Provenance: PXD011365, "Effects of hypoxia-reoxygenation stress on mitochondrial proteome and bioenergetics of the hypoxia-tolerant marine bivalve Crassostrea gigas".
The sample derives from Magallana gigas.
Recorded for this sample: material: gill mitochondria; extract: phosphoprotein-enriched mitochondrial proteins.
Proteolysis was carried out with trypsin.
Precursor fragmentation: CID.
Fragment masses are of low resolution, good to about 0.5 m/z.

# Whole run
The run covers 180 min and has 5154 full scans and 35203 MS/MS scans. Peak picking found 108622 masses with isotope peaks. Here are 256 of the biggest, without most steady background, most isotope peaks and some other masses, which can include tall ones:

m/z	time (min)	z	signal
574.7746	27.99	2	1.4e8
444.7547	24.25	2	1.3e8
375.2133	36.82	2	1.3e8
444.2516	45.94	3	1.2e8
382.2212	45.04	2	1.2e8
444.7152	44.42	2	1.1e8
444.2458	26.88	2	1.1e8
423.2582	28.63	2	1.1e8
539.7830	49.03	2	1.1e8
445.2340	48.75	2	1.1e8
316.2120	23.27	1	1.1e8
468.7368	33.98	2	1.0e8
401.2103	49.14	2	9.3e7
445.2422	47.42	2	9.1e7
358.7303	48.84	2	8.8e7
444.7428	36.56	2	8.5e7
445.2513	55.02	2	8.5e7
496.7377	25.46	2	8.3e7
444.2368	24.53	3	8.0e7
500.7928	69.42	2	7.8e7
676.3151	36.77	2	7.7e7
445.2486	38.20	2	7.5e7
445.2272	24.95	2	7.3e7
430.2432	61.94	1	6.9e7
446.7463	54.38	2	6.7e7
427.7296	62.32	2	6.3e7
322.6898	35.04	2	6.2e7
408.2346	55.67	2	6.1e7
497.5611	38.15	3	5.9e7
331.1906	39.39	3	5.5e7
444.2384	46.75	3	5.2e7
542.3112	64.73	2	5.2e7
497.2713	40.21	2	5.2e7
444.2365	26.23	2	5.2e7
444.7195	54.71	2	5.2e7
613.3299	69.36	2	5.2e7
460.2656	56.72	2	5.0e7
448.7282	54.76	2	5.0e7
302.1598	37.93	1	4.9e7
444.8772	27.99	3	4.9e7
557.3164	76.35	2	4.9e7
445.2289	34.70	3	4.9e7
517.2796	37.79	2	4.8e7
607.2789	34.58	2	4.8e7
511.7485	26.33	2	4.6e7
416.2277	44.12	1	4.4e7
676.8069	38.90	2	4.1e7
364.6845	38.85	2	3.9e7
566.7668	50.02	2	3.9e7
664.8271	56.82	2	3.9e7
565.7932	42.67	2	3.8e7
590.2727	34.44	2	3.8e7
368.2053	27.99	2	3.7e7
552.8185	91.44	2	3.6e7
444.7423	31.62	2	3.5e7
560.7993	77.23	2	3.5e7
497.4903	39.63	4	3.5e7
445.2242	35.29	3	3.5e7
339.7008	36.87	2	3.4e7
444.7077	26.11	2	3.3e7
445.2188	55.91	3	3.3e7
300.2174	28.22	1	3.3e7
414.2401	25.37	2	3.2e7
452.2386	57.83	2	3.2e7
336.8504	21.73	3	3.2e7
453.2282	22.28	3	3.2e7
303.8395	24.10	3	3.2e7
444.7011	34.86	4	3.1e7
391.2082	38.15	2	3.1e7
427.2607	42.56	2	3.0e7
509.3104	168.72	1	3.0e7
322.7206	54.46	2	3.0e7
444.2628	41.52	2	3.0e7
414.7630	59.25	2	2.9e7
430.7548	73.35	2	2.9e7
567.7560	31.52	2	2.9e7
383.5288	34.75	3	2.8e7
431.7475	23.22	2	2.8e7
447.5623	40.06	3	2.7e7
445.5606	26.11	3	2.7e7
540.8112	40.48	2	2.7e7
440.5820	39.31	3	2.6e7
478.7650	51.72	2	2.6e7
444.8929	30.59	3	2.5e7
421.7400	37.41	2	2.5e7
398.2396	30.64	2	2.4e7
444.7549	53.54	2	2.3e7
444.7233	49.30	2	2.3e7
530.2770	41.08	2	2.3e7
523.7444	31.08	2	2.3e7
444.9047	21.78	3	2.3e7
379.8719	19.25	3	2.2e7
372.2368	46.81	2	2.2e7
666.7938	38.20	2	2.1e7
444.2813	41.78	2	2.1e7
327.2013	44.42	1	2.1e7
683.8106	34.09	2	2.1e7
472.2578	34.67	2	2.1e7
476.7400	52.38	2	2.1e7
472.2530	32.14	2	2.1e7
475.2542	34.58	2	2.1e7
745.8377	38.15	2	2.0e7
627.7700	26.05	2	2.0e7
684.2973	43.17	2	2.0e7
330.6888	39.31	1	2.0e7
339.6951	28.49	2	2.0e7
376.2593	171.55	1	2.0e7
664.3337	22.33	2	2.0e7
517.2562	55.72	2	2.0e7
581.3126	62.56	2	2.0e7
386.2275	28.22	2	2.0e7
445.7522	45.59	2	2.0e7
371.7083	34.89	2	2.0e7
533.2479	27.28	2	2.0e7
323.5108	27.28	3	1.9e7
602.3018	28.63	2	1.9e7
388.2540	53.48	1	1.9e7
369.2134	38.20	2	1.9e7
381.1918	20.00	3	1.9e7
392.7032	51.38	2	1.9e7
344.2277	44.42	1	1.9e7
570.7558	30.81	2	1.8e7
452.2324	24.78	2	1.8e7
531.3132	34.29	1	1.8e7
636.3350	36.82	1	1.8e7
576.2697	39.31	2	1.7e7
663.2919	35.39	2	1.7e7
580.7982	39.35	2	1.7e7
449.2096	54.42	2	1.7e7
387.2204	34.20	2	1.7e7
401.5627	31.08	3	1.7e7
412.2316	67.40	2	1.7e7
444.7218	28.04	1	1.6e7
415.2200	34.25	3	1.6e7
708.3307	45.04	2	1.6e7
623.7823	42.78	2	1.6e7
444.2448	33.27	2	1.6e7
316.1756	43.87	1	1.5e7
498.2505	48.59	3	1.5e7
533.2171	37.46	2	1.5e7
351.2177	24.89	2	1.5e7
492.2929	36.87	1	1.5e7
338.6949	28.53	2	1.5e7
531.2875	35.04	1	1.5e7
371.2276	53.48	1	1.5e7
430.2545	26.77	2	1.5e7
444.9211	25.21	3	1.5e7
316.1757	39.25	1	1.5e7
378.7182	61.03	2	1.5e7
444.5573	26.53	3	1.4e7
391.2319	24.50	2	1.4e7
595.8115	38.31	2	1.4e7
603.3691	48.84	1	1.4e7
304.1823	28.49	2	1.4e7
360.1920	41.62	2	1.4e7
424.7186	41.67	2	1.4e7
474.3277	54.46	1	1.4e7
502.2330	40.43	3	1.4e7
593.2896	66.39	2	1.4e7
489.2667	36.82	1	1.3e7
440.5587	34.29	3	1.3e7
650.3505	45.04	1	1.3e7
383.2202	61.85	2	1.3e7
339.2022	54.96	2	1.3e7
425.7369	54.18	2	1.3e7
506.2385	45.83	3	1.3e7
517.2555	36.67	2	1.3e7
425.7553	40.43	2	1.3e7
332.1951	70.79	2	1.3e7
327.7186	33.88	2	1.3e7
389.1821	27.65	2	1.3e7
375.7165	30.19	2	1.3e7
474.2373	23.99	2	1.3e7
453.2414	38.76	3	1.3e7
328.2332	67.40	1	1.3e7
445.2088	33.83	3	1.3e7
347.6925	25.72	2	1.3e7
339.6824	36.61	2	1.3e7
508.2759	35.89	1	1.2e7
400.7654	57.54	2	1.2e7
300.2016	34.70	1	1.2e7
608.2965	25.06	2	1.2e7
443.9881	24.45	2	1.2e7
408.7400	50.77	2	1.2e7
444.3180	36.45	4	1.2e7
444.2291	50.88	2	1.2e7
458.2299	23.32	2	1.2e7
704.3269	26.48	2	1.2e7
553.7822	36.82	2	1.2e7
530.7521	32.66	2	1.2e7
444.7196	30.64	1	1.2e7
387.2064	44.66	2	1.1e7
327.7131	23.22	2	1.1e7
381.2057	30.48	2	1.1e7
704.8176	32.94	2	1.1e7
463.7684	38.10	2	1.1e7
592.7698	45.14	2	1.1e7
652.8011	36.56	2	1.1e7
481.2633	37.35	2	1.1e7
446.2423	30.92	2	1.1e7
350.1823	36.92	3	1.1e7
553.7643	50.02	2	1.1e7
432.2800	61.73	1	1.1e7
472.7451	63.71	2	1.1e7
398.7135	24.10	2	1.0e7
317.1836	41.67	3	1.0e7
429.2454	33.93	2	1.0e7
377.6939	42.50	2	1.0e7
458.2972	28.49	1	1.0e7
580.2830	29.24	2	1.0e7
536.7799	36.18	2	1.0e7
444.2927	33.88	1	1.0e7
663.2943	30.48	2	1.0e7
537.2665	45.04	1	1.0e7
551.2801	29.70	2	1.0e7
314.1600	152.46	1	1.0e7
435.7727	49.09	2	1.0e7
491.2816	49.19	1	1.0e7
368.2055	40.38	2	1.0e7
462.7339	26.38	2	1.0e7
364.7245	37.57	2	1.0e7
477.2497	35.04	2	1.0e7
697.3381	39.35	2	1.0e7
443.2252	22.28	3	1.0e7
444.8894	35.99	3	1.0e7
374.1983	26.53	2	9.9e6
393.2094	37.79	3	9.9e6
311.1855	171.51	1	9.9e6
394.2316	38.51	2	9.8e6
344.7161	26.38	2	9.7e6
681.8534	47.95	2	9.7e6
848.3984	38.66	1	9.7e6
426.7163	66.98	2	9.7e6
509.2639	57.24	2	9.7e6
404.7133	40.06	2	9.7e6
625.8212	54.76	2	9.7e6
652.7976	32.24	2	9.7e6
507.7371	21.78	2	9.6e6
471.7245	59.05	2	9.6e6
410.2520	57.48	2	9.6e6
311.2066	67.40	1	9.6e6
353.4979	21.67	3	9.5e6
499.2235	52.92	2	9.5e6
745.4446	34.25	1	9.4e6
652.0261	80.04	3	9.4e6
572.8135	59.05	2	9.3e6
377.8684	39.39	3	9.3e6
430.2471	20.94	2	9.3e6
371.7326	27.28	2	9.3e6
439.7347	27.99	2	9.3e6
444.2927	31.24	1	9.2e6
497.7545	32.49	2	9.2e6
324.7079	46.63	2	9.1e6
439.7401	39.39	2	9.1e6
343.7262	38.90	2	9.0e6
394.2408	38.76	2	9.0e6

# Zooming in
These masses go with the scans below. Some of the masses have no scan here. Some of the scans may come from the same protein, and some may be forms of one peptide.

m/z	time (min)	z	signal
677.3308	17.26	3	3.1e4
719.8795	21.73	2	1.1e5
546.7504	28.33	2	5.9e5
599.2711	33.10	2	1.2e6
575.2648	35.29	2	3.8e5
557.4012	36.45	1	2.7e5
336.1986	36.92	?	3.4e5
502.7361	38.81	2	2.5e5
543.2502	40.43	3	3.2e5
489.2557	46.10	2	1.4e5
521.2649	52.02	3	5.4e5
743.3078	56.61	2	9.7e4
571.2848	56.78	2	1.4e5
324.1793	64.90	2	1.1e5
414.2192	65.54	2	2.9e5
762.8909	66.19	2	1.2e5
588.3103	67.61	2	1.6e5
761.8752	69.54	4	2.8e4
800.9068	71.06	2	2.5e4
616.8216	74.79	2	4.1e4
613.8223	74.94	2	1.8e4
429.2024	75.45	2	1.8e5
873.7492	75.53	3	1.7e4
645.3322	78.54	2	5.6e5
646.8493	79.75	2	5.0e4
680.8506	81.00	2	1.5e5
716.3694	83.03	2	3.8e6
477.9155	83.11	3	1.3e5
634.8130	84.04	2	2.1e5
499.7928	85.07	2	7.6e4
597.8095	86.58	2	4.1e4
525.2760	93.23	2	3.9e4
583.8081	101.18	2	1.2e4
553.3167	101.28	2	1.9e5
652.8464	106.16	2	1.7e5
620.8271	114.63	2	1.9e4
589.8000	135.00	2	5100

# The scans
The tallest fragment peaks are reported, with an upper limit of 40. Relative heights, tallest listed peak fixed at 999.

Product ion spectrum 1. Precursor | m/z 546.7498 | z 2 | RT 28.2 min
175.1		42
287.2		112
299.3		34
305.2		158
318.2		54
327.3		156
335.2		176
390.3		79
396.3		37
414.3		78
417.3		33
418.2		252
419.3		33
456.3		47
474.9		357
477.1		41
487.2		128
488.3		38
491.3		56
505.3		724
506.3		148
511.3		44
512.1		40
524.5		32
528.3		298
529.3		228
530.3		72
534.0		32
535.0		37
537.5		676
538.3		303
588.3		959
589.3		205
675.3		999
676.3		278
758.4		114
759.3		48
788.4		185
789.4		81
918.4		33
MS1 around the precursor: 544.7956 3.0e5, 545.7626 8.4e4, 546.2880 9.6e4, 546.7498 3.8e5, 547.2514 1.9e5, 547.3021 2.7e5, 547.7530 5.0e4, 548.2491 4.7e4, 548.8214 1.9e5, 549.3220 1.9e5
Rank 1: GSC[Carbamidomethyl]ISPGVC[Carbamidomethyl]R (very high, 99%)
Explained peaks:
175.1,y1
287.2,b3-18
305.2,b3
318.2,y2-17
335.2,y2
390.3,a4
417.3,y3-17
418.2,b4
419.3,b4 isotope
474.9,y8(2+)
487.2,b5-18
488.3,b5-18 isotope
491.3,y4
505.3,b5
506.3,b5 isotope
537.5,p-18(2+)
588.3,y5
589.3,y5 isotope
675.3,y6
676.3,y6 isotope
758.4,b8
759.3,b8 isotope
788.4,y7
789.4,y7 isotope
918.4,b9

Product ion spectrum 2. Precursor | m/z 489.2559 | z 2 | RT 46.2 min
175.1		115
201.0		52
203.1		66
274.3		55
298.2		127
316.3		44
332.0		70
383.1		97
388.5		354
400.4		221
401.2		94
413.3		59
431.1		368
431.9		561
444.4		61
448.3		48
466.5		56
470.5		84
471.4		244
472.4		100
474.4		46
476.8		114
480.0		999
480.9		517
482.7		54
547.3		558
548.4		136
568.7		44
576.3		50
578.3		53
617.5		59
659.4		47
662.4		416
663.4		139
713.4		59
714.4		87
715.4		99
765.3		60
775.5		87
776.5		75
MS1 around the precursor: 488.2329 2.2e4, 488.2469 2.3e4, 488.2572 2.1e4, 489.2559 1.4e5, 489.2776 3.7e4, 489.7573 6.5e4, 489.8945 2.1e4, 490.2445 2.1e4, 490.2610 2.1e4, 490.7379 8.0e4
Rank 1: DSLDFPKR (very high, 99%)
Explained peaks:
175.1,y1 or a2
203.1,b2
274.3,y4(2+)
298.2,b3-18
316.3,b3
388.5,y6(2+)
400.4,y3
413.3,b4-18
431.1,b4
431.9,y7(2+)
480.0,p-18(2+)
547.3,y4
548.4,y4 isotope
578.3,b5
662.4,y5
663.4,y5 isotope
775.5,y6

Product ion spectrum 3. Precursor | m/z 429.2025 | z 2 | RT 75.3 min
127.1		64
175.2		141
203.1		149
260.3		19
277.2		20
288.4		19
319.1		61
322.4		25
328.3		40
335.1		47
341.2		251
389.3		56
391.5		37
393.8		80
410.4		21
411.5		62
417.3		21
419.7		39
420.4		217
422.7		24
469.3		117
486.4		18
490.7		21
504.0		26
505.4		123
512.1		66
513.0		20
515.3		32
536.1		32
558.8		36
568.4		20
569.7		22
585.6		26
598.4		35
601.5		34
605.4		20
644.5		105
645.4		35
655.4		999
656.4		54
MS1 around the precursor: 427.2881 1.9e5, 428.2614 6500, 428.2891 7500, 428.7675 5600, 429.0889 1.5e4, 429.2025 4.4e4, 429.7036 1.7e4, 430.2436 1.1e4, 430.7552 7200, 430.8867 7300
Rank 1: AMGEFFR (very high, 99%)
Explained peaks:
175.2,y1 or a2
203.1,b2
260.3,b3
322.4,y2
328.3,y5(2+)
389.3,b4
393.8,y6(2+)
420.4,p-18(2+)
469.3,y3
598.4,y4
655.4,y5
656.4,y5 isotope

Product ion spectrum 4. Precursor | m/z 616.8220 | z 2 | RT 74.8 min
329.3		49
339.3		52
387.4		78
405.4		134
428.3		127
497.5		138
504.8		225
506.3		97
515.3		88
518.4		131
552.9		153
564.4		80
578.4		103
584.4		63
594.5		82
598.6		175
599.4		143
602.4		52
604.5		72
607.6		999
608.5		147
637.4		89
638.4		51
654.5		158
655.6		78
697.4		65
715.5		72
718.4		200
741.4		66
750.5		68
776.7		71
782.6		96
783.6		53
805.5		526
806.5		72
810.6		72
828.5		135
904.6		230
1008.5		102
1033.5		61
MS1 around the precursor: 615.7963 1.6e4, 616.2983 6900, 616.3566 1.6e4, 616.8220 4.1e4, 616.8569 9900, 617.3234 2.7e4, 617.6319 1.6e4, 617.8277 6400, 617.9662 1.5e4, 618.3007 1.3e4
Rank 1: GAAEVSSILEEK (very high, 99%)
Explained peaks:
329.3,b4
387.4,y3-18
405.4,y3
428.3,b5
515.3,b6
518.4,y4
552.9,y10(2+)
584.4,b7-18
602.4,b7
607.6,p-18(2+)
697.4,b8-18
715.5,b8
718.4,y6
805.5,y7
806.5,y7 isotope
810.6,b9-18
828.5,b9
904.6,y8
1033.5,y9

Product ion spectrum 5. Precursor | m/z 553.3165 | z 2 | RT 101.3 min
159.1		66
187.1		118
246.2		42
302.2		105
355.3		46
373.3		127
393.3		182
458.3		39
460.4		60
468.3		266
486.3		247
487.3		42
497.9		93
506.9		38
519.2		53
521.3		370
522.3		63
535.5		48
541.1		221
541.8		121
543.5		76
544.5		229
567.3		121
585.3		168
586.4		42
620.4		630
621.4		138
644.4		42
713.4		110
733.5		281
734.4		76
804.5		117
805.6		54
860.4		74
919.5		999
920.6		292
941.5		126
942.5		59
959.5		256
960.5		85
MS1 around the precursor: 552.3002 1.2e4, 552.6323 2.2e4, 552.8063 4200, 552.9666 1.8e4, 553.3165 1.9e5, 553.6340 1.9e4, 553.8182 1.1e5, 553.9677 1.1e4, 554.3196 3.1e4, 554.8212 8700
Rank 1: SVDALVQFVK (very high, 99%)
Explained peaks:
159.1,a2
187.1,b2
246.2,y2
302.2,b3
355.3,b4-18
373.3,b4
393.3,y3
458.3,a5
460.4,y8(2+)
468.3,b5-18
486.3,b5
487.3,b5 isotope
521.3,y4
522.3,y4 isotope
544.5,p-18(2+)
567.3,b6-18
585.3,b6
586.4,b6 isotope
620.4,y5
621.4,y5 isotope
713.4,b7
733.5,y6
734.4,y6 isotope
804.5,y7
805.6,y7 isotope
860.4,b8
919.5,y8
920.6,y8 isotope
941.5,b9-18
959.5,b9
960.5,b9 isotope

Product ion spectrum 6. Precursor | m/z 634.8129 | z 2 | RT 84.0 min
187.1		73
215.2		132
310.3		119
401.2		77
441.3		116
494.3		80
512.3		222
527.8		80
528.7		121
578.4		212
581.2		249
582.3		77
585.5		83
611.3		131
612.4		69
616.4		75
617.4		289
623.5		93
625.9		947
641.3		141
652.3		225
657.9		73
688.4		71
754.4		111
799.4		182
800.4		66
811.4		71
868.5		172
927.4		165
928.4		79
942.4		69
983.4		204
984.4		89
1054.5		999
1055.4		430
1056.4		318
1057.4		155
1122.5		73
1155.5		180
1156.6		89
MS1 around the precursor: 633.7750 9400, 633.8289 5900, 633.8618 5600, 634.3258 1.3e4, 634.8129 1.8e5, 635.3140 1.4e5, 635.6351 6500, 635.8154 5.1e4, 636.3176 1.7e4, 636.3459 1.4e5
Rank 1: VLEQFASEMSK (very high, 99%)
Explained peaks:
494.3,y4
528.7,y9(2+)
581.2,y5
582.3,y5 isotope
585.5,y10(2+)
617.4,b5
625.9,p-18(2+)
652.3,y6
688.4,b6
799.4,y7
800.4,y7 isotope
927.4,y8
928.4,y8 isotope
1122.5,b10

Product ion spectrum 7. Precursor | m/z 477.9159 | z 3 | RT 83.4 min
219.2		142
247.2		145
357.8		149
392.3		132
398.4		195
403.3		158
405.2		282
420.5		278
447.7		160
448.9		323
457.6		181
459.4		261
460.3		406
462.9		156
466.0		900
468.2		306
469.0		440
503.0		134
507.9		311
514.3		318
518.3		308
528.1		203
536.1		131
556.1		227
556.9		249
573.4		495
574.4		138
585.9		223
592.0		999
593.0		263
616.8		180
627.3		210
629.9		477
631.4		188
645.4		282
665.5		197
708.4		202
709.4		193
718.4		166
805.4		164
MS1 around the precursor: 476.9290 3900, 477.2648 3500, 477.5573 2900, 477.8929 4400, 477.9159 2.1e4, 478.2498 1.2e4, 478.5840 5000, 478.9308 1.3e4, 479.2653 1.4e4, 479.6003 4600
Against scan 4, the neutral mass is about 199.10 Da heavier. Recurring here: scan 4's y3, y4, y6 and y7. Moved by the same mass: scan 4's b4 to 528.1 (b7 here), b5 to 627.3 (b8 here).
Rank 1: AAGGAAEVSSILEEK (very high, 99%)
Explained peaks:
357.8,b9(2+)
392.3,b10-18(2+)
403.3,y7(2+)
405.2,y3
448.9,b11-18(2+)
457.6,b11(2+)
514.3,b12(2+)
518.3,y4
528.1,b7
616.8,y12(2+)
627.3,b8
631.4,y5
645.4,y13(2+)
718.4,y6
805.4,y7

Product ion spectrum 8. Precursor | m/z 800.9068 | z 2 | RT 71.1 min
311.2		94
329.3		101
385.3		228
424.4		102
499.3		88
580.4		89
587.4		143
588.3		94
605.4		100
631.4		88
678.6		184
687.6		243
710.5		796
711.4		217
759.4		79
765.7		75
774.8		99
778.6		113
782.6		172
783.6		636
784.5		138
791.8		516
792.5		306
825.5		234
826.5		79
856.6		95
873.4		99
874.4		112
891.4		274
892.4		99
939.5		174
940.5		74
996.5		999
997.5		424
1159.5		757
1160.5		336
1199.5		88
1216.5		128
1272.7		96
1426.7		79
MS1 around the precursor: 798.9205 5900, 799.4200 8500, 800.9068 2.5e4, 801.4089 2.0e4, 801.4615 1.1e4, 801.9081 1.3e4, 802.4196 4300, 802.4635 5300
Rank 1: LNTLYGNDPNNPIR (very high, 99%)
Explained peaks:
311.2,b3-18
329.3,b3
385.3,y3
424.4,b4-18
499.3,y4
580.4,y10(2+)
587.4,b5-18
605.4,b5
678.6,y12-18(2+)
687.6,y12(2+)
710.5,y6
711.4,y6 isotope
759.4,b7-17
791.8,p-18(2+)
825.5,y7
826.5,y7 isotope
873.4,b8-18
874.4,b8-17
891.4,b8
892.4,b8 isotope
939.5,y8
940.5,y8 isotope
996.5,y9
997.5,y9 isotope
1159.5,y10
1160.5,y10 isotope
1199.5,b11-17
1216.5,b11
1272.7,y11
1426.7,b13

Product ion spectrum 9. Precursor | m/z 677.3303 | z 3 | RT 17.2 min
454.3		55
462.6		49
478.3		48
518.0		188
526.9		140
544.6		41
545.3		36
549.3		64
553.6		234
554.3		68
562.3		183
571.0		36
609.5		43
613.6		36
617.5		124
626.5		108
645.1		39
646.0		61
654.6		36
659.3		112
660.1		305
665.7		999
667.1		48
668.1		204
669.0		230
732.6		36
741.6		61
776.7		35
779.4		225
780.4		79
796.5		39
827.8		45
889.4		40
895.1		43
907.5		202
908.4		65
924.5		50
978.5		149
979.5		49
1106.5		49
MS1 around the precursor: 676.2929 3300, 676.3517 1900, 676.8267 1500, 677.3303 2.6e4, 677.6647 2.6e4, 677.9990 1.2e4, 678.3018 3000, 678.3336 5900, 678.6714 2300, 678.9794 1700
Rank 1: QLTHTSQQQAQTEATTEK (very high, 99%)
Explained peaks:
478.3,y4
518.0,b9-18(2+)
526.9,b9(2+)
549.3,y5
553.6,b10-18(2+) or y10(2+)
562.3,b10(2+)
617.5,b11-18(2+) or y11(2+)
626.5,b11(2+)
741.6,b13(2+)
779.4,y7
780.4,y7 isotope
796.5,b7
889.4,y8-18
895.1,y16(2+)
907.5,y8
908.4,y8 isotope
924.5,b8
978.5,y9
979.5,y9 isotope
1106.5,y10

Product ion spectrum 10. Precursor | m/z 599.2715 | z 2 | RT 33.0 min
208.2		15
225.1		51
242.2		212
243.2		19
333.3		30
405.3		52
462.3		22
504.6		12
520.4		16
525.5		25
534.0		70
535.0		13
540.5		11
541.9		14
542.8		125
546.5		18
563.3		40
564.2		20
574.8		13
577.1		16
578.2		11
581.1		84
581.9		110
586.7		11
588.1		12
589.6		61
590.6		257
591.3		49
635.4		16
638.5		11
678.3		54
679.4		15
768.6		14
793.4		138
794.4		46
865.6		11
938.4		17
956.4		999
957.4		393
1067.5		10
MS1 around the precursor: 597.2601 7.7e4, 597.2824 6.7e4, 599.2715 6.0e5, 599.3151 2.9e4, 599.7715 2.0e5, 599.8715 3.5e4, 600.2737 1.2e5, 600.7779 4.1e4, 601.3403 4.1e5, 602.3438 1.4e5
Rank 1: IQYDDTEGTR (very high, 99%)
Explained peaks:
225.1,b2-17
242.2,b2
333.3,y3
405.3,b3
462.3,y4
534.0,y9-18(2+)
542.8,y9(2+)
563.3,y5
564.2,y5 isotope
590.6,p-18(2+)
678.3,y6
679.4,y6 isotope
793.4,y7
794.4,y7 isotope
956.4,y8
957.4,y8 isotope

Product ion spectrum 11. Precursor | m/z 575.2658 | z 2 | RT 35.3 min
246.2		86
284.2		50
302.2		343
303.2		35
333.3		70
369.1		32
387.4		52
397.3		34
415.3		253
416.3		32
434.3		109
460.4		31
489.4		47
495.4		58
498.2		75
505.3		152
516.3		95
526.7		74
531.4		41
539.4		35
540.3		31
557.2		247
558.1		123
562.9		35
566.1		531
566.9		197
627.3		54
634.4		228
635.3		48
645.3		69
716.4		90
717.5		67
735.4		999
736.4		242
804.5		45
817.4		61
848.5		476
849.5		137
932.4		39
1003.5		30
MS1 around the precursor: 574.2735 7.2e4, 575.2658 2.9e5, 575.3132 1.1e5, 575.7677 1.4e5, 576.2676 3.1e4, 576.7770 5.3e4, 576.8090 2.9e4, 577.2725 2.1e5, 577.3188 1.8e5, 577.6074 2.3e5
Rank 1: DGQ[Deamidated]ITEATDAK (very high, 98%)
Explained peaks:
284.2,b3-18
302.2,b3
333.3,y3
387.4,a4
397.3,b4-18
415.3,b4
434.3,y4
489.4,y9(2+)
498.2,b5-18
505.3,y5
516.3,b5
566.1,p-18(2+)
627.3,b6-18
634.4,y6
635.3,y6 isotope
645.3,b6
716.4,b7
735.4,y7
736.4,y7 isotope
817.4,b8
848.5,y8
849.5,y8 isotope
932.4,b9
1003.5,b10

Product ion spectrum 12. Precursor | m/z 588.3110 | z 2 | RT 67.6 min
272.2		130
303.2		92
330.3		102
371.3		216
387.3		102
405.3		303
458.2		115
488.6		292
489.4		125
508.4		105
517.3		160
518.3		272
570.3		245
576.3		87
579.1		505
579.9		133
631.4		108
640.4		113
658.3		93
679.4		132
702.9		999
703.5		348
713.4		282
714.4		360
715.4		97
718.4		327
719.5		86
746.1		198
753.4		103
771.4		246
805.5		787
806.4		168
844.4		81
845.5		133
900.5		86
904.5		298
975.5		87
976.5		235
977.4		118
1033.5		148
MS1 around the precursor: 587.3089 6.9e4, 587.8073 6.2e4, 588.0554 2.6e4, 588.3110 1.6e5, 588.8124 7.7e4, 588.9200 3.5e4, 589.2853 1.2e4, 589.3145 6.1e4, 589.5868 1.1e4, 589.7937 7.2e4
Against scan 4, this peptide measures about 57.02 Da lighter. The peaks in common include scan 4's y3, y4, y6, y7, y8 and y9. Shifted by that mass: that scan's b4 to 272.2 (b3 here), b5 to 371.3 (b4 here), b6 to 458.2 (b5 here), b8 to 658.3 (b7 here), b9 to 771.4 (b8 here).
Rank 1: AAEVSSILEEK (very high, 99%)
Explained peaks:
272.2,b3
371.3,b4
405.3,y3
458.2,b5
517.3,y9(2+) or a6
518.3,y4
579.1,p-18(2+)
631.4,y5
640.4,b7-18
658.3,b7
718.4,y6
719.5,y6 isotope
753.4,b8-18
771.4,b8
805.5,y7
806.4,y7 isotope
900.5,b9
904.5,y8
1033.5,y9

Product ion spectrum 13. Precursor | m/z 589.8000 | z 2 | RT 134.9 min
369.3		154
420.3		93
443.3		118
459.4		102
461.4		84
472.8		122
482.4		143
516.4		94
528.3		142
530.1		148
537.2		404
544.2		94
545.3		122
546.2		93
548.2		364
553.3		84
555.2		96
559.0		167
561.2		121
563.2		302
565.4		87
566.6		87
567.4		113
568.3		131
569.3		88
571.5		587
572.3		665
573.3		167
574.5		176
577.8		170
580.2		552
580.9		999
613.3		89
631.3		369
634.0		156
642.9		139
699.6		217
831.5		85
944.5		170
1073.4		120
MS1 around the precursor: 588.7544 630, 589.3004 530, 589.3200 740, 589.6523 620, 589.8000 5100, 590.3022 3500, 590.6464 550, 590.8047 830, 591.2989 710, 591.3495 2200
Rank 1: ELGPSFSLLES (very high, 99%)
Explained peaks:
461.4,y4
548.2,y5
580.9,p-18(2+)
613.3,b6-18
631.3,b6
831.5,b8
944.5,b9
1073.4,b10

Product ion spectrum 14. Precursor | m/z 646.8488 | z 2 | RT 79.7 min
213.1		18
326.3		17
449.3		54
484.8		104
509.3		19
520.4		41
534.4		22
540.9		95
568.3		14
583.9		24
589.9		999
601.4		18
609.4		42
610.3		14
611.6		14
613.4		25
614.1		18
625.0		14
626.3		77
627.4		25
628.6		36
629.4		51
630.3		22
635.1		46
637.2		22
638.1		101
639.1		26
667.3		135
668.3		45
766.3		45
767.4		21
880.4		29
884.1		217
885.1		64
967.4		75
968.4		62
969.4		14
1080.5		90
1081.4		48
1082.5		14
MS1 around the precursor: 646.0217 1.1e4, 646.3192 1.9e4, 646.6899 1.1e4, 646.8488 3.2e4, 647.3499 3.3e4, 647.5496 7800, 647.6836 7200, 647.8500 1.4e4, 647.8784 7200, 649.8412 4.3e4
Rank 1: VIISNVPYEMK (very high, 99%)
Explained peaks:
213.1,b2
540.9,y9(2+)
609.4,b6-17
610.3,b6-17 isotope
626.3,b6
627.4,b6 isotope
638.1,p-18(2+)
667.3,y5
668.3,y5 isotope
766.3,y6
767.4,y6 isotope
880.4,y7
967.4,y8
1080.5,y9
1081.4,y9 isotope

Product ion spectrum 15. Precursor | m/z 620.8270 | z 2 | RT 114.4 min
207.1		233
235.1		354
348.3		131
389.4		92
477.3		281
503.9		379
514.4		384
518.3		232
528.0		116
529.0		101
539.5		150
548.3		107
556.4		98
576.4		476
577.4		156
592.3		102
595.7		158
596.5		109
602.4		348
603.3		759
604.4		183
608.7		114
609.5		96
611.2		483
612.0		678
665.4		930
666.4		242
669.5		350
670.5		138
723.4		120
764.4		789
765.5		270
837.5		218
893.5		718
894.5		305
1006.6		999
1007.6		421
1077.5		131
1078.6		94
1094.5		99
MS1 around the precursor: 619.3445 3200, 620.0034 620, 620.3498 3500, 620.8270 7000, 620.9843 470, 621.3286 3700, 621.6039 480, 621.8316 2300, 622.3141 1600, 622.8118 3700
Rank 1: YALEVFELEK (very high, 99%)
Explained peaks:
207.1,a2
235.1,b2
348.3,b3
389.4,y3
477.3,b4
503.9,y8(2+)
518.3,y4
539.5,y9(2+)
576.4,b5
577.4,b5 isotope
612.0,p-18(2+)
665.4,y5
666.4,y5 isotope
723.4,b6
764.4,y6
765.5,y6 isotope
893.5,y7
894.5,y7 isotope
1006.6,y8
1007.6,y8 isotope
1077.5,y9
1078.6,y9 isotope
1094.5,b9

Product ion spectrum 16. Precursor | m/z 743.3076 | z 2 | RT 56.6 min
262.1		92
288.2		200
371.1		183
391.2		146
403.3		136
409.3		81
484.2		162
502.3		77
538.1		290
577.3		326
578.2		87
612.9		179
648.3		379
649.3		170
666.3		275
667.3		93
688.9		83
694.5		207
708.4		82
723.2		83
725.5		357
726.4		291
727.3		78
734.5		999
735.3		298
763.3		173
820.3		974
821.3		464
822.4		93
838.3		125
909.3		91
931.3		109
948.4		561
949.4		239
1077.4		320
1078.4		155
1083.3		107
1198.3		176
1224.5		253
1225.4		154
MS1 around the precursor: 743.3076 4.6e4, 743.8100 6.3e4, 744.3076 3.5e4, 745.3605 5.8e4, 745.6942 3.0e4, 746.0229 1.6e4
Rank 1: C[Carbamidomethyl]TFEQGDAC[Propionamide]DLR (high, 90%)
Explained peaks:
262.1,b2
288.2,y2
391.2,b3-18
403.3,y3
409.3,b3
538.1,b4
577.3,y4
578.2,y4 isotope
612.9,y10(2+)
648.3,y5
649.3,y5 isotope
666.3,b5
667.3,b5 isotope
723.2,b6
734.5,p-18(2+)
763.3,y6
820.3,y7
821.3,y7 isotope
838.3,b7
909.3,b8
931.3,y8-17
948.4,y8
949.4,y8 isotope
1077.4,y9
1078.4,y9 isotope
1083.3,b9
1198.3,b10
1224.5,y10
1225.4,y10 isotope

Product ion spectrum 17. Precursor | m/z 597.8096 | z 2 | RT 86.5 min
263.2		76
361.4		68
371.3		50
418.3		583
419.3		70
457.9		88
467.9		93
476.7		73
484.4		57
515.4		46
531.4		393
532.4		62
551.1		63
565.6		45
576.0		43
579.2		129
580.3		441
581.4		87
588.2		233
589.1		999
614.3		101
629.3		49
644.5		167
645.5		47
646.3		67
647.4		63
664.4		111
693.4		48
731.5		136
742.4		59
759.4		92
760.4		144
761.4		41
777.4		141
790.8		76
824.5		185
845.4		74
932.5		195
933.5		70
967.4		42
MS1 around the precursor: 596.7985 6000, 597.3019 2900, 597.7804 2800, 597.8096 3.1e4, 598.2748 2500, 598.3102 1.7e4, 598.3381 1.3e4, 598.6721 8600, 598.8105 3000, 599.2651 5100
Rank 1: FDSNSLIGSVR (very high, 99%)
Explained peaks:
263.2,b2
361.4,y3
418.3,y4
419.3,y4 isotope
457.9,y9-18(2+)
515.4,y10-18(2+)
531.4,y5
532.4,y5 isotope
551.1,b5
589.1,p-18(2+)
644.5,y6
645.5,y6 isotope
646.3,b6-18
664.4,b6
731.5,y7
759.4,b7-18
760.4,b7-17
761.4,b7-17 isotope
777.4,b7
845.4,y8
932.5,y9
933.5,y9 isotope

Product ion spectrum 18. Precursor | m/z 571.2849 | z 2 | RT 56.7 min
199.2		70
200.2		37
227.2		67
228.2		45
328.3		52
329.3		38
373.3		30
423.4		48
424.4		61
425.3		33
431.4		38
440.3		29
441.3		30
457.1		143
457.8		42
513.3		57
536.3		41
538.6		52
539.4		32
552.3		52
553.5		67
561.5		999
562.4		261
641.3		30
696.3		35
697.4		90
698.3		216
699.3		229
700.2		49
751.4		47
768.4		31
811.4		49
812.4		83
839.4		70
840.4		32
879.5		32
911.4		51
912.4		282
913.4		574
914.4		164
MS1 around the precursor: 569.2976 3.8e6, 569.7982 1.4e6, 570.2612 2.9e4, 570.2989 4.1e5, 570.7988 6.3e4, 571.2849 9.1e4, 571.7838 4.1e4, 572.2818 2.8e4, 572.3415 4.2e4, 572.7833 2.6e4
Rank 1: FDQNTYVVR (high, 90%)
Explained peaks:
373.3,y3
440.3,y7(2+)
536.3,y4
879.5,y7

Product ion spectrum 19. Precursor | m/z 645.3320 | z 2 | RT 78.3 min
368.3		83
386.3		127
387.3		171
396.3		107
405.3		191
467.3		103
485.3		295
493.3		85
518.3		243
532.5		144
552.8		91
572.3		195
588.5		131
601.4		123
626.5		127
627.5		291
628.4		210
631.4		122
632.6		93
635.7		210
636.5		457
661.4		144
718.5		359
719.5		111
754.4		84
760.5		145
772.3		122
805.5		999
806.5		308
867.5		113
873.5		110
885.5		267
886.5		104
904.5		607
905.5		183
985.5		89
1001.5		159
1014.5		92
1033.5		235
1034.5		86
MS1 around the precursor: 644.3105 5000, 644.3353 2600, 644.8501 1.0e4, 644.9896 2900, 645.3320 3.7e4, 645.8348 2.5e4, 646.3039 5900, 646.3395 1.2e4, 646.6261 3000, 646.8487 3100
Against scan 4, this peptide measures about 57.02 Da heavier. Recurring here: that scan's y3, y4, y6, y7, y8, y9 and y10(2+). Moved by the same mass: scan 4's b4 to 386.3 (b5 here), b5 to 485.3 (b6 here), b6 to 572.3 (b7 here), b8 to 772.3 (b9 here), b9 to 885.5 (b10 here).
Rank 1: GGAAEVSSILEEK (very high, 99%)
Explained peaks:
368.3,b5-18
386.3,b5
405.3,y3
467.3,b6-18
485.3,b6
518.3,y4
552.8,y10(2+)
572.3,b7
588.5,y11(2+)
631.4,y5
636.5,p-18(2+)
718.5,y6
719.5,y6 isotope
754.4,b9-18
772.3,b9
805.5,y7
806.5,y7 isotope
867.5,b10-18
885.5,b10
904.5,y8
905.5,y8 isotope
1014.5,b11
1033.5,y9
1034.5,y9 isotope

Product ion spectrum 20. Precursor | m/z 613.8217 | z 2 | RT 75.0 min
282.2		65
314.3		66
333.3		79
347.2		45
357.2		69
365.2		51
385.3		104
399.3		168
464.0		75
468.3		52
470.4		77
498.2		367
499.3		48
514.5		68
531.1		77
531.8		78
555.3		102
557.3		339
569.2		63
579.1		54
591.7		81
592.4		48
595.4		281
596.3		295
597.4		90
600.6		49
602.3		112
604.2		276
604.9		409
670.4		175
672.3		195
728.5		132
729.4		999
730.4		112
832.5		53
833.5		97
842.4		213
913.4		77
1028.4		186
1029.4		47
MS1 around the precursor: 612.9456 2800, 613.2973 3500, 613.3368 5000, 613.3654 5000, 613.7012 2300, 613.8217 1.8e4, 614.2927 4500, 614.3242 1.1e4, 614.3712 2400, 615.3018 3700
Rank 1: VVDALGN[Deamidated]PIDGR (very high, 99%)
Explained peaks:
314.3,b3
347.2,y3
357.2,a4
365.2,y7(2+)
385.3,b4
470.4,a5
498.2,b5
499.3,b5 isotope
555.3,b6
557.3,y5
604.9,p-18(2+)
670.4,b7
672.3,y6
729.4,y7
730.4,y7 isotope
842.4,y8
913.4,y9
1028.4,y10
1029.4,y10 isotope

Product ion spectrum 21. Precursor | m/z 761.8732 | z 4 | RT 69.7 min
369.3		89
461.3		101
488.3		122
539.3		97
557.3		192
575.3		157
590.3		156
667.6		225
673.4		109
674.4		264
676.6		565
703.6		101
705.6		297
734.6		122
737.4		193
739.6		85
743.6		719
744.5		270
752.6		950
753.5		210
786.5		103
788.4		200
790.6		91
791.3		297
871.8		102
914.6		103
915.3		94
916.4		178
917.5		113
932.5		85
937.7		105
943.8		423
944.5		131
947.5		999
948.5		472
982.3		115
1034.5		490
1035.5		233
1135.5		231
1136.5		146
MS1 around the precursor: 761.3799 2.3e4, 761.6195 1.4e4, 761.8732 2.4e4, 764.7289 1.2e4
Rank 1: unknown

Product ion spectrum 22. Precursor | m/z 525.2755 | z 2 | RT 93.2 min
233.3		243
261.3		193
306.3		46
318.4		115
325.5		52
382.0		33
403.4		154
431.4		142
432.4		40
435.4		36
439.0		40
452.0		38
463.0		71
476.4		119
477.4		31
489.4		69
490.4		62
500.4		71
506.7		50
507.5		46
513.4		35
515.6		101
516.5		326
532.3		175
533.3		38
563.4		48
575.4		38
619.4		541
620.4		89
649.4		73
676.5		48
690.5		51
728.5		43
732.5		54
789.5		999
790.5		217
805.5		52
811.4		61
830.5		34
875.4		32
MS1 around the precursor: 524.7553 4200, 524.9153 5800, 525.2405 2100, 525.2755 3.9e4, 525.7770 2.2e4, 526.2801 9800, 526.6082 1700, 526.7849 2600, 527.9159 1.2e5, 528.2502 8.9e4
Rank 1: FLGLSPEMR (very high, 99%)
Explained peaks:
233.3,a2
261.3,b2
306.3,y2
318.4,b3
403.4,a4
431.4,b4
432.4,b4 isotope
435.4,y3
452.0,y8(2+)
500.4,b5-18
516.5,p-18(2+)
532.3,y4
533.3,y4 isotope
619.4,y5
620.4,y5 isotope
732.5,y6
789.5,y7
790.5,y7 isotope
875.4,b8

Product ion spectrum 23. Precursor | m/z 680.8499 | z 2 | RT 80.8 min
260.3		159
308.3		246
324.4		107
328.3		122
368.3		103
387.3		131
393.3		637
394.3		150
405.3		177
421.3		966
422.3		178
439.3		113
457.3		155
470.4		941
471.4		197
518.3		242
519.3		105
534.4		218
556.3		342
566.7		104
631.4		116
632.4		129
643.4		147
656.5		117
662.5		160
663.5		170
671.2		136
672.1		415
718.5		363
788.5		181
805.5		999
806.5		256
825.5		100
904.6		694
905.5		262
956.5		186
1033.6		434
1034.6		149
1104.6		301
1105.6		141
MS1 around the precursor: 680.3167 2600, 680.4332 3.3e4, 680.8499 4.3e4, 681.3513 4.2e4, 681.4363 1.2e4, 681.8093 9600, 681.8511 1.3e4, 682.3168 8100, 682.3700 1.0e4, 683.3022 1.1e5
Against scan 19, the neutral mass is about 71.04 Da heavier. The peaks in common include scan 19's y3, y4, y5, y6, y7, y8 and y9. Moved by the same mass: scan 19's b5 to 457.3 (b6 here), b6 to 556.3 (b7 here), b7 to 643.4 (b8 here), b10 to 956.5 (b11 here).
Rank 1: AGGAAEVSSILEEK (very high, 99%)
Explained peaks:
328.3,b5
387.3,y3-18
405.3,y3
439.3,b6-18
457.3,b6
518.3,y4
519.3,y4 isotope
556.3,b7
631.4,y5
643.4,b8
672.1,p-18(2+)
718.5,y6
805.5,y7
806.5,y7 isotope
825.5,b10-18
904.6,y8
905.5,y8 isotope
956.5,b11
1033.6,y9
1034.6,y9 isotope
1104.6,y10
1105.6,y10 isotope

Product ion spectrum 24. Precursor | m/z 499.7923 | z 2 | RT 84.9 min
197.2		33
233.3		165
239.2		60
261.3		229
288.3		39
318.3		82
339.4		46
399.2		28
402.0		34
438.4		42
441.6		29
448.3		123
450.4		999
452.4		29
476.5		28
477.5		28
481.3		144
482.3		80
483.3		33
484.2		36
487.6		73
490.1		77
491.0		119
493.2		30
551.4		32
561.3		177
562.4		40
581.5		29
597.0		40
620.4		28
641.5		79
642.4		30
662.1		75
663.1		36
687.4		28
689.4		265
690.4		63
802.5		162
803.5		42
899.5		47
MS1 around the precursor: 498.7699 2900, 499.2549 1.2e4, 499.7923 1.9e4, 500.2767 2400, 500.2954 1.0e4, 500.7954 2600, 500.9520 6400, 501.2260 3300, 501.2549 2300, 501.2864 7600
Rank 1: VPIQISWR (very high, 99%)
Explained peaks:
197.2,b2
438.4,b4
448.3,y3
450.4,y7(2+)
491.0,p-18(2+)
551.4,b5
561.3,y4
562.4,y4 isotope
620.4,b6-18
689.4,y5
690.4,y5 isotope
802.5,y6
803.5,y6 isotope
899.5,y7

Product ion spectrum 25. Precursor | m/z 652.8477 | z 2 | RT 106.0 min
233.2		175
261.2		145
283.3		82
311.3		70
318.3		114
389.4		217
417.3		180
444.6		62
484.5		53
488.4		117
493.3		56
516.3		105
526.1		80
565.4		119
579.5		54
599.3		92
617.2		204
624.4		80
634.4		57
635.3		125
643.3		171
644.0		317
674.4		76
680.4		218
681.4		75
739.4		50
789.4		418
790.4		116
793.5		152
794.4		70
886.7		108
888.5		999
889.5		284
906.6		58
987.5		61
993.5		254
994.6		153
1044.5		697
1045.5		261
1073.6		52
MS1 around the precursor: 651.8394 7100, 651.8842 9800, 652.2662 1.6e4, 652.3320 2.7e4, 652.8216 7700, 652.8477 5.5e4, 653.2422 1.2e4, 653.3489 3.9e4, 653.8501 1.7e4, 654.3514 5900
Rank 1: FIGVVDDDVLGR (very high, 99%)
Explained peaks:
233.2,a2
261.2,b2
318.3,b3
389.4,a4
417.3,b4
488.4,a5
516.3,b5
579.5,y11(2+)
644.0,p-18(2+)
674.4,y6
789.4,y7
790.4,y7 isotope
888.5,y8
889.5,y8 isotope
987.5,y9
1044.5,y10
1045.5,y10 isotope
1073.6,b10

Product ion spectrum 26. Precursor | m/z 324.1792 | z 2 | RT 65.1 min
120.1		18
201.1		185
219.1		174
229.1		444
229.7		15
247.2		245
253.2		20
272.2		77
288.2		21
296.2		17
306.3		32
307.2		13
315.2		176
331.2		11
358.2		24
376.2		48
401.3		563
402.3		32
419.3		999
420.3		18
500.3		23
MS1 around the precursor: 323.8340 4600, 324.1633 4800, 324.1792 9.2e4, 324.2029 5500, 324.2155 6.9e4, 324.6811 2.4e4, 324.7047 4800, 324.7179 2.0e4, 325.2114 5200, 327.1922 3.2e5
Rank 1: none found

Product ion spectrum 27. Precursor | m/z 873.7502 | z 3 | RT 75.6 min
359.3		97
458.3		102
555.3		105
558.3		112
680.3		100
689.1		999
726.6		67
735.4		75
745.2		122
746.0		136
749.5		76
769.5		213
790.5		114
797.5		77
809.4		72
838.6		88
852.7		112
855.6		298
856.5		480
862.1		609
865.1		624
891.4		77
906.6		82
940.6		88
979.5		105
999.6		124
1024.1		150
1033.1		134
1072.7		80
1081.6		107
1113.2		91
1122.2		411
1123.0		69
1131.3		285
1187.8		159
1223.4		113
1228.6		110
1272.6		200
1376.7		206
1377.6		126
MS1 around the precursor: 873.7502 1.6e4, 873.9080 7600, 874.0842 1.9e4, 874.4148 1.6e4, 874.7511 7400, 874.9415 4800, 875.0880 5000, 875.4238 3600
Rank 1: LVQDVANNTNEEAGDGTTC[Carbamidomethyl]ATVLAR (high, 90%)
Explained peaks:
359.3,y3
458.3,y4
555.3,b5
790.5,y7
865.1,b17(2+)
891.4,y8
906.6,b18-18(2+)
940.6,y18(2+)
1024.1,y20-18(2+)
1033.1,y20(2+)
1072.7,b21-18(2+)
1081.6,b21(2+)
1122.2,b22-18(2+)
1131.3,b22(2+) or y22-18(2+)
1187.8,b23(2+)
1223.4,b24(2+)

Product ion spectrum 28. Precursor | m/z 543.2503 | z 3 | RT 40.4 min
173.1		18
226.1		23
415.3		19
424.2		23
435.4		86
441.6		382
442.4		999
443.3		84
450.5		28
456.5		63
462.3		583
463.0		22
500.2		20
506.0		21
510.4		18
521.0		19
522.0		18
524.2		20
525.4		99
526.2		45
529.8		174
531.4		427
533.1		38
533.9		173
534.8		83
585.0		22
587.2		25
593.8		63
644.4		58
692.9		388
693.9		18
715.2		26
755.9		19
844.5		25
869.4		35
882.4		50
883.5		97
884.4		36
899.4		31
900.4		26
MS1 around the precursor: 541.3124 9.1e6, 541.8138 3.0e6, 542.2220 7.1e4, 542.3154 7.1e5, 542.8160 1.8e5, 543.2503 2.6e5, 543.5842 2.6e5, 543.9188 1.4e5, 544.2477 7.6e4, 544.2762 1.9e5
Rank 1: ENPTQNDIETMHAK (high, 90%)
Explained peaks:
226.1,b2-18
442.4,b4
443.3,b4 isotope
462.3,y12(3+)
529.8,y9(2+)
587.2,y5
593.8,y10(2+)
644.4,y11(2+)
692.9,y12(2+)

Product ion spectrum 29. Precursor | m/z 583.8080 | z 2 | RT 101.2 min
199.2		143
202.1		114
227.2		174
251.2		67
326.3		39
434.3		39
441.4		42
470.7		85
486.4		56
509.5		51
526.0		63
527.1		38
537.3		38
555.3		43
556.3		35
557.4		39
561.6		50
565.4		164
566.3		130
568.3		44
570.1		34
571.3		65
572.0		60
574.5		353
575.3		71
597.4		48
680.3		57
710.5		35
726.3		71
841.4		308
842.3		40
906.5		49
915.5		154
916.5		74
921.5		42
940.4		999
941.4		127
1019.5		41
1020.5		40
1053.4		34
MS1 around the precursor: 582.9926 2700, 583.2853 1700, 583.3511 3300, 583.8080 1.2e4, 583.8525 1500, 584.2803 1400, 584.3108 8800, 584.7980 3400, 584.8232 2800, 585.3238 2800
Rank 1: LLVDEYTWK (very high, 99%)
Explained peaks:
199.2,a2
227.2,b2
326.3,b3
434.3,y3
441.4,b4
470.7,y7(2+)
574.5,p-18(2+)
597.4,y4
726.3,y5
841.4,y6
842.3,y6 isotope
940.4,y7
941.4,y7 isotope
1020.5,b8

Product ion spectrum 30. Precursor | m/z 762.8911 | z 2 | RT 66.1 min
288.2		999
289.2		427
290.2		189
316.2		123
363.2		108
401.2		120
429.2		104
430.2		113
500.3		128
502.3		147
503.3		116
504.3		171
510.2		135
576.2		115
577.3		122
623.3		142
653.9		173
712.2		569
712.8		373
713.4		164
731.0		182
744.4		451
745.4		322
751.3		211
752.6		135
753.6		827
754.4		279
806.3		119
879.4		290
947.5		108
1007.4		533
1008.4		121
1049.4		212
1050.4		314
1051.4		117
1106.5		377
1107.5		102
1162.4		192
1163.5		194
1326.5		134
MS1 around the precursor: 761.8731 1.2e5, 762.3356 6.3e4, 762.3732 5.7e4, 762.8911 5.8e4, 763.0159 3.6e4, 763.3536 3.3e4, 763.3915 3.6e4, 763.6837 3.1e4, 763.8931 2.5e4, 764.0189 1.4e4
Rank 1: FATVVQQQLM[Oxidation]SEK (very high, 99%)
Explained peaks:
363.2,y3
401.2,b4-18
500.3,b5-18
504.3,y8(2+)
510.2,y4
623.3,y5
653.9,y11(2+)
751.3,y6
753.6,p-18(2+)
879.4,y7
1007.4,y8
1008.4,y8 isotope
1106.5,y9
1107.5,y9 isotope
1162.4,b10

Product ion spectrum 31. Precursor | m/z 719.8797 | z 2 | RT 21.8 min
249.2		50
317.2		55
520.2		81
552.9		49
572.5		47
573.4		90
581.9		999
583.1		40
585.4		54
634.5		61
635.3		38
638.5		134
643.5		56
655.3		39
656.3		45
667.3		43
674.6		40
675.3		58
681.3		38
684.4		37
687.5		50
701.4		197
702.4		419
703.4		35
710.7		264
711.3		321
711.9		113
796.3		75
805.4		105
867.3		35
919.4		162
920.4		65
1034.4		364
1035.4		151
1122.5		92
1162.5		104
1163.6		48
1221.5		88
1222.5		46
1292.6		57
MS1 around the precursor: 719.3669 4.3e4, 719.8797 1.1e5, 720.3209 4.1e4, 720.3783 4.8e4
Rank 1: YLKDNSSNTVVAK (very high, 99%)
Explained peaks:
249.2,a2
317.2,y3
520.2,b4
581.9,y11(2+)
638.5,y12(2+)
701.4,y7-17
711.3,p-18(2+)
805.4,y8
919.4,y9
920.4,y9 isotope
1034.4,y10
1035.4,y10 isotope
1122.5,b10
1162.5,y11
1163.6,y11 isotope
1221.5,b11
1222.5,b11 isotope
1292.6,b12

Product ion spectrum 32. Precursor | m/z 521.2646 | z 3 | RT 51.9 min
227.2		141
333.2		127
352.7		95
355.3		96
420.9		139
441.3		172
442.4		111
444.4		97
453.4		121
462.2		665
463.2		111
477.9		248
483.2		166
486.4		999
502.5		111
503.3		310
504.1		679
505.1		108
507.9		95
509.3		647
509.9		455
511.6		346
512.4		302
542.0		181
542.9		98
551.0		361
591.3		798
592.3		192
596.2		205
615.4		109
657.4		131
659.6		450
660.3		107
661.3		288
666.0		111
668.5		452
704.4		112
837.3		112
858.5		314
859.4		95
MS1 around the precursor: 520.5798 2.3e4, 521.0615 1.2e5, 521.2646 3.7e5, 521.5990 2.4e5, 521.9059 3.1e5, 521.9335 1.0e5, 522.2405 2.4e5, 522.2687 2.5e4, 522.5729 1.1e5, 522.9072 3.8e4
Rank 1: ILGASSQSNLEETGR (very high, 99%)
Explained peaks:
227.2,b2
333.2,y3
352.7,y6(2+)
355.3,b4
420.9,b9-18(2+)
453.4,y8(2+)
462.2,y4
463.2,y4 isotope
486.4,b10(2+)
542.0,b11-18(2+)
551.0,b11(2+)
591.3,y5
592.3,y5 isotope
615.4,b12(2+)
657.4,b7
666.0,b13(2+)
668.5,y13(2+)
704.4,y6
858.5,b9
859.4,b9 isotope

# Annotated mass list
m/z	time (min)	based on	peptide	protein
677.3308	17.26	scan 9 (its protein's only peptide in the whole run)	QLTHTSQQQAQTEATTEK	non-specific serine/threonine protein kinase (K1PS47) (rests on one peptide)
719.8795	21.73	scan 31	YLKDNSSNTVVAK	Receptor protein-tyrosine kinase (A0A8W8MD80)
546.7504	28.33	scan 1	GSC[Carbamidomethyl]ISPGVC[Carbamidomethyl]R	Receptor protein-tyrosine kinase (A0A8W8MD80)
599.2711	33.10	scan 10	IQYDDTEGTR	Receptor protein-tyrosine kinase (A0A8W8MD80)
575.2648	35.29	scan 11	DGQ[Deamidated]ITEATDAK	ATP synthase subunit alpha (K1R6Z7)
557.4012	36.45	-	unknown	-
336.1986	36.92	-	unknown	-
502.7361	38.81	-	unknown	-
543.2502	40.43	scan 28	ENPTQNDIETMHAK	Receptor protein-tyrosine kinase (A0A8W8MD80)
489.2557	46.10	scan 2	DSLDFPKR	Methyltransferase type 11 domain-containing protein (K1PB87)
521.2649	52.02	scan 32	ILGASSQSNLEETGR	ATP synthase subunit alpha (K1R6Z7)
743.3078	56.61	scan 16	C[Carbamidomethyl]TFEQGDAC[Propionamide]DLR	Methyltransferase type 11 domain-containing protein (K1PB87)
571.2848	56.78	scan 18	FDQNTYVVR	Neural-cadherin (A0A8W8KI15)
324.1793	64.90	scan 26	unknown	-
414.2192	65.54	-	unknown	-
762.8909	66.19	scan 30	FATVVQQQLM[Oxidation]SEK	Thioredoxin domain-containing protein (A0A8W8KVI2)
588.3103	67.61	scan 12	AAEVSSILEEK	ATP synthase subunit alpha (K1R6Z7)
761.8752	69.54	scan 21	unknown	-
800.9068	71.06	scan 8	LNTLYGNDPNNPIR	Receptor protein-tyrosine kinase (A0A8W8MD80)
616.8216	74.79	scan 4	GAAEVSSILEEK	ATP synthase subunit alpha (K1R6Z7)
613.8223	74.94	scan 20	VVDALGN[Deamidated]PIDGR	ATP synthase subunit alpha (K1R6Z7)
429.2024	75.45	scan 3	AMGEFFR	ATP synthase subunit alpha (K1R6Z7)
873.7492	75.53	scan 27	LVQDVANNTNEEAGDGTTC[Carbamidomethyl]ATVLAR	Heat shock protein 60 (A0A8W8MC43)
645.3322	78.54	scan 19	GGAAEVSSILEEK	ATP synthase subunit alpha (K1R6Z7)
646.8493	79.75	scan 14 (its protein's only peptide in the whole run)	VIISNVPYEMK	RRM domain-containing protein (A0A8W8HSD0) (rests on one peptide)
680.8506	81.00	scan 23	AGGAAEVSSILEEK	ATP synthase subunit alpha (K1R6Z7)
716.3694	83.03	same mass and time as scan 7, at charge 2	AAGGAAEVSSILEEK	ATP synthase subunit alpha (K1R6Z7)
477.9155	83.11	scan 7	AAGGAAEVSSILEEK	ATP synthase subunit alpha (K1R6Z7)
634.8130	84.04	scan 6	VLEQFASEMSK	Propionyl-CoA carboxylase alpha chain, mitochondrial (A0A8W8IXM5)
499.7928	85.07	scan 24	VPIQISWR	Receptor protein-tyrosine kinase (A0A8W8MD80)
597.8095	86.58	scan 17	FDSNSLIGSVR	Neural-cadherin (A0A8W8KI15)
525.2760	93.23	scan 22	FLGLSPEMR	Monocarboxylate transporter 9 (K1QM38)
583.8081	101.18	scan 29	LLVDEYTWK	Monocarboxylate transporter 9 (K1QM38)
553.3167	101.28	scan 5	SVDALVQFVK	Thioredoxin domain-containing protein (A0A8W8KVI2)
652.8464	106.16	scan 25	FIGVVDDDVLGR	Receptor protein-tyrosine kinase (A0A8W8MD80)
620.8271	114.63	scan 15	YALEVFELEK	Receptor protein-tyrosine kinase (A0A8W8MD80)
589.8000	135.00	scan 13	ELGPSFSLLES	Methyltransferase type 11 domain-containing protein (K1PB87)

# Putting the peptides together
- Scans 1, 8, 10, 15, 24, 25, 28 and 31: 8 peptides of Receptor protein-tyrosine kinase (A0A8W8MD80, Magallana gigas). These scans cover residues 118-127, 348-355, 367-376, 520-529, 819-832, 972-984, 988-1001 and 1018-1029 of its 1237 residues.
- Scans 2, 13 and 16: 3 peptides of Methyltransferase type 11 domain-containing protein (CGI_10004678, K1PB87, Magallana gigas). These scans cover residues 73-80, 171-182 and 258-268 of its 352 residues.
- Scans 3, 4, 7, 11, 12, 19, 20, 23 and 32: 9 peptides of ATP synthase subunit alpha (CGI_10024501, K1R6Z7, Magallana gigas). These scans cover residues 44-73, 151-162, 296-302 and 530-540 of its 553 residues.
- Scans 5 and 30: 2 peptides of Thioredoxin domain-containing protein (A0A8W8KVI2, Magallana gigas). These scans cover residues 128-137 and 279-291 of its 429 residues.
- Scans 17 and 18: 2 peptides of Neural-cadherin (A0A8W8KI15, Magallana gigas). These scans cover residues 289-297 and 404-414 of its 1857 residues.
- Scans 22 and 29: 2 peptides of Monocarboxylate transporter 9 (CGI_10016217, K1QM38, Magallana gigas). These scans cover residues 174-182 and 361-369 of its 590 residues.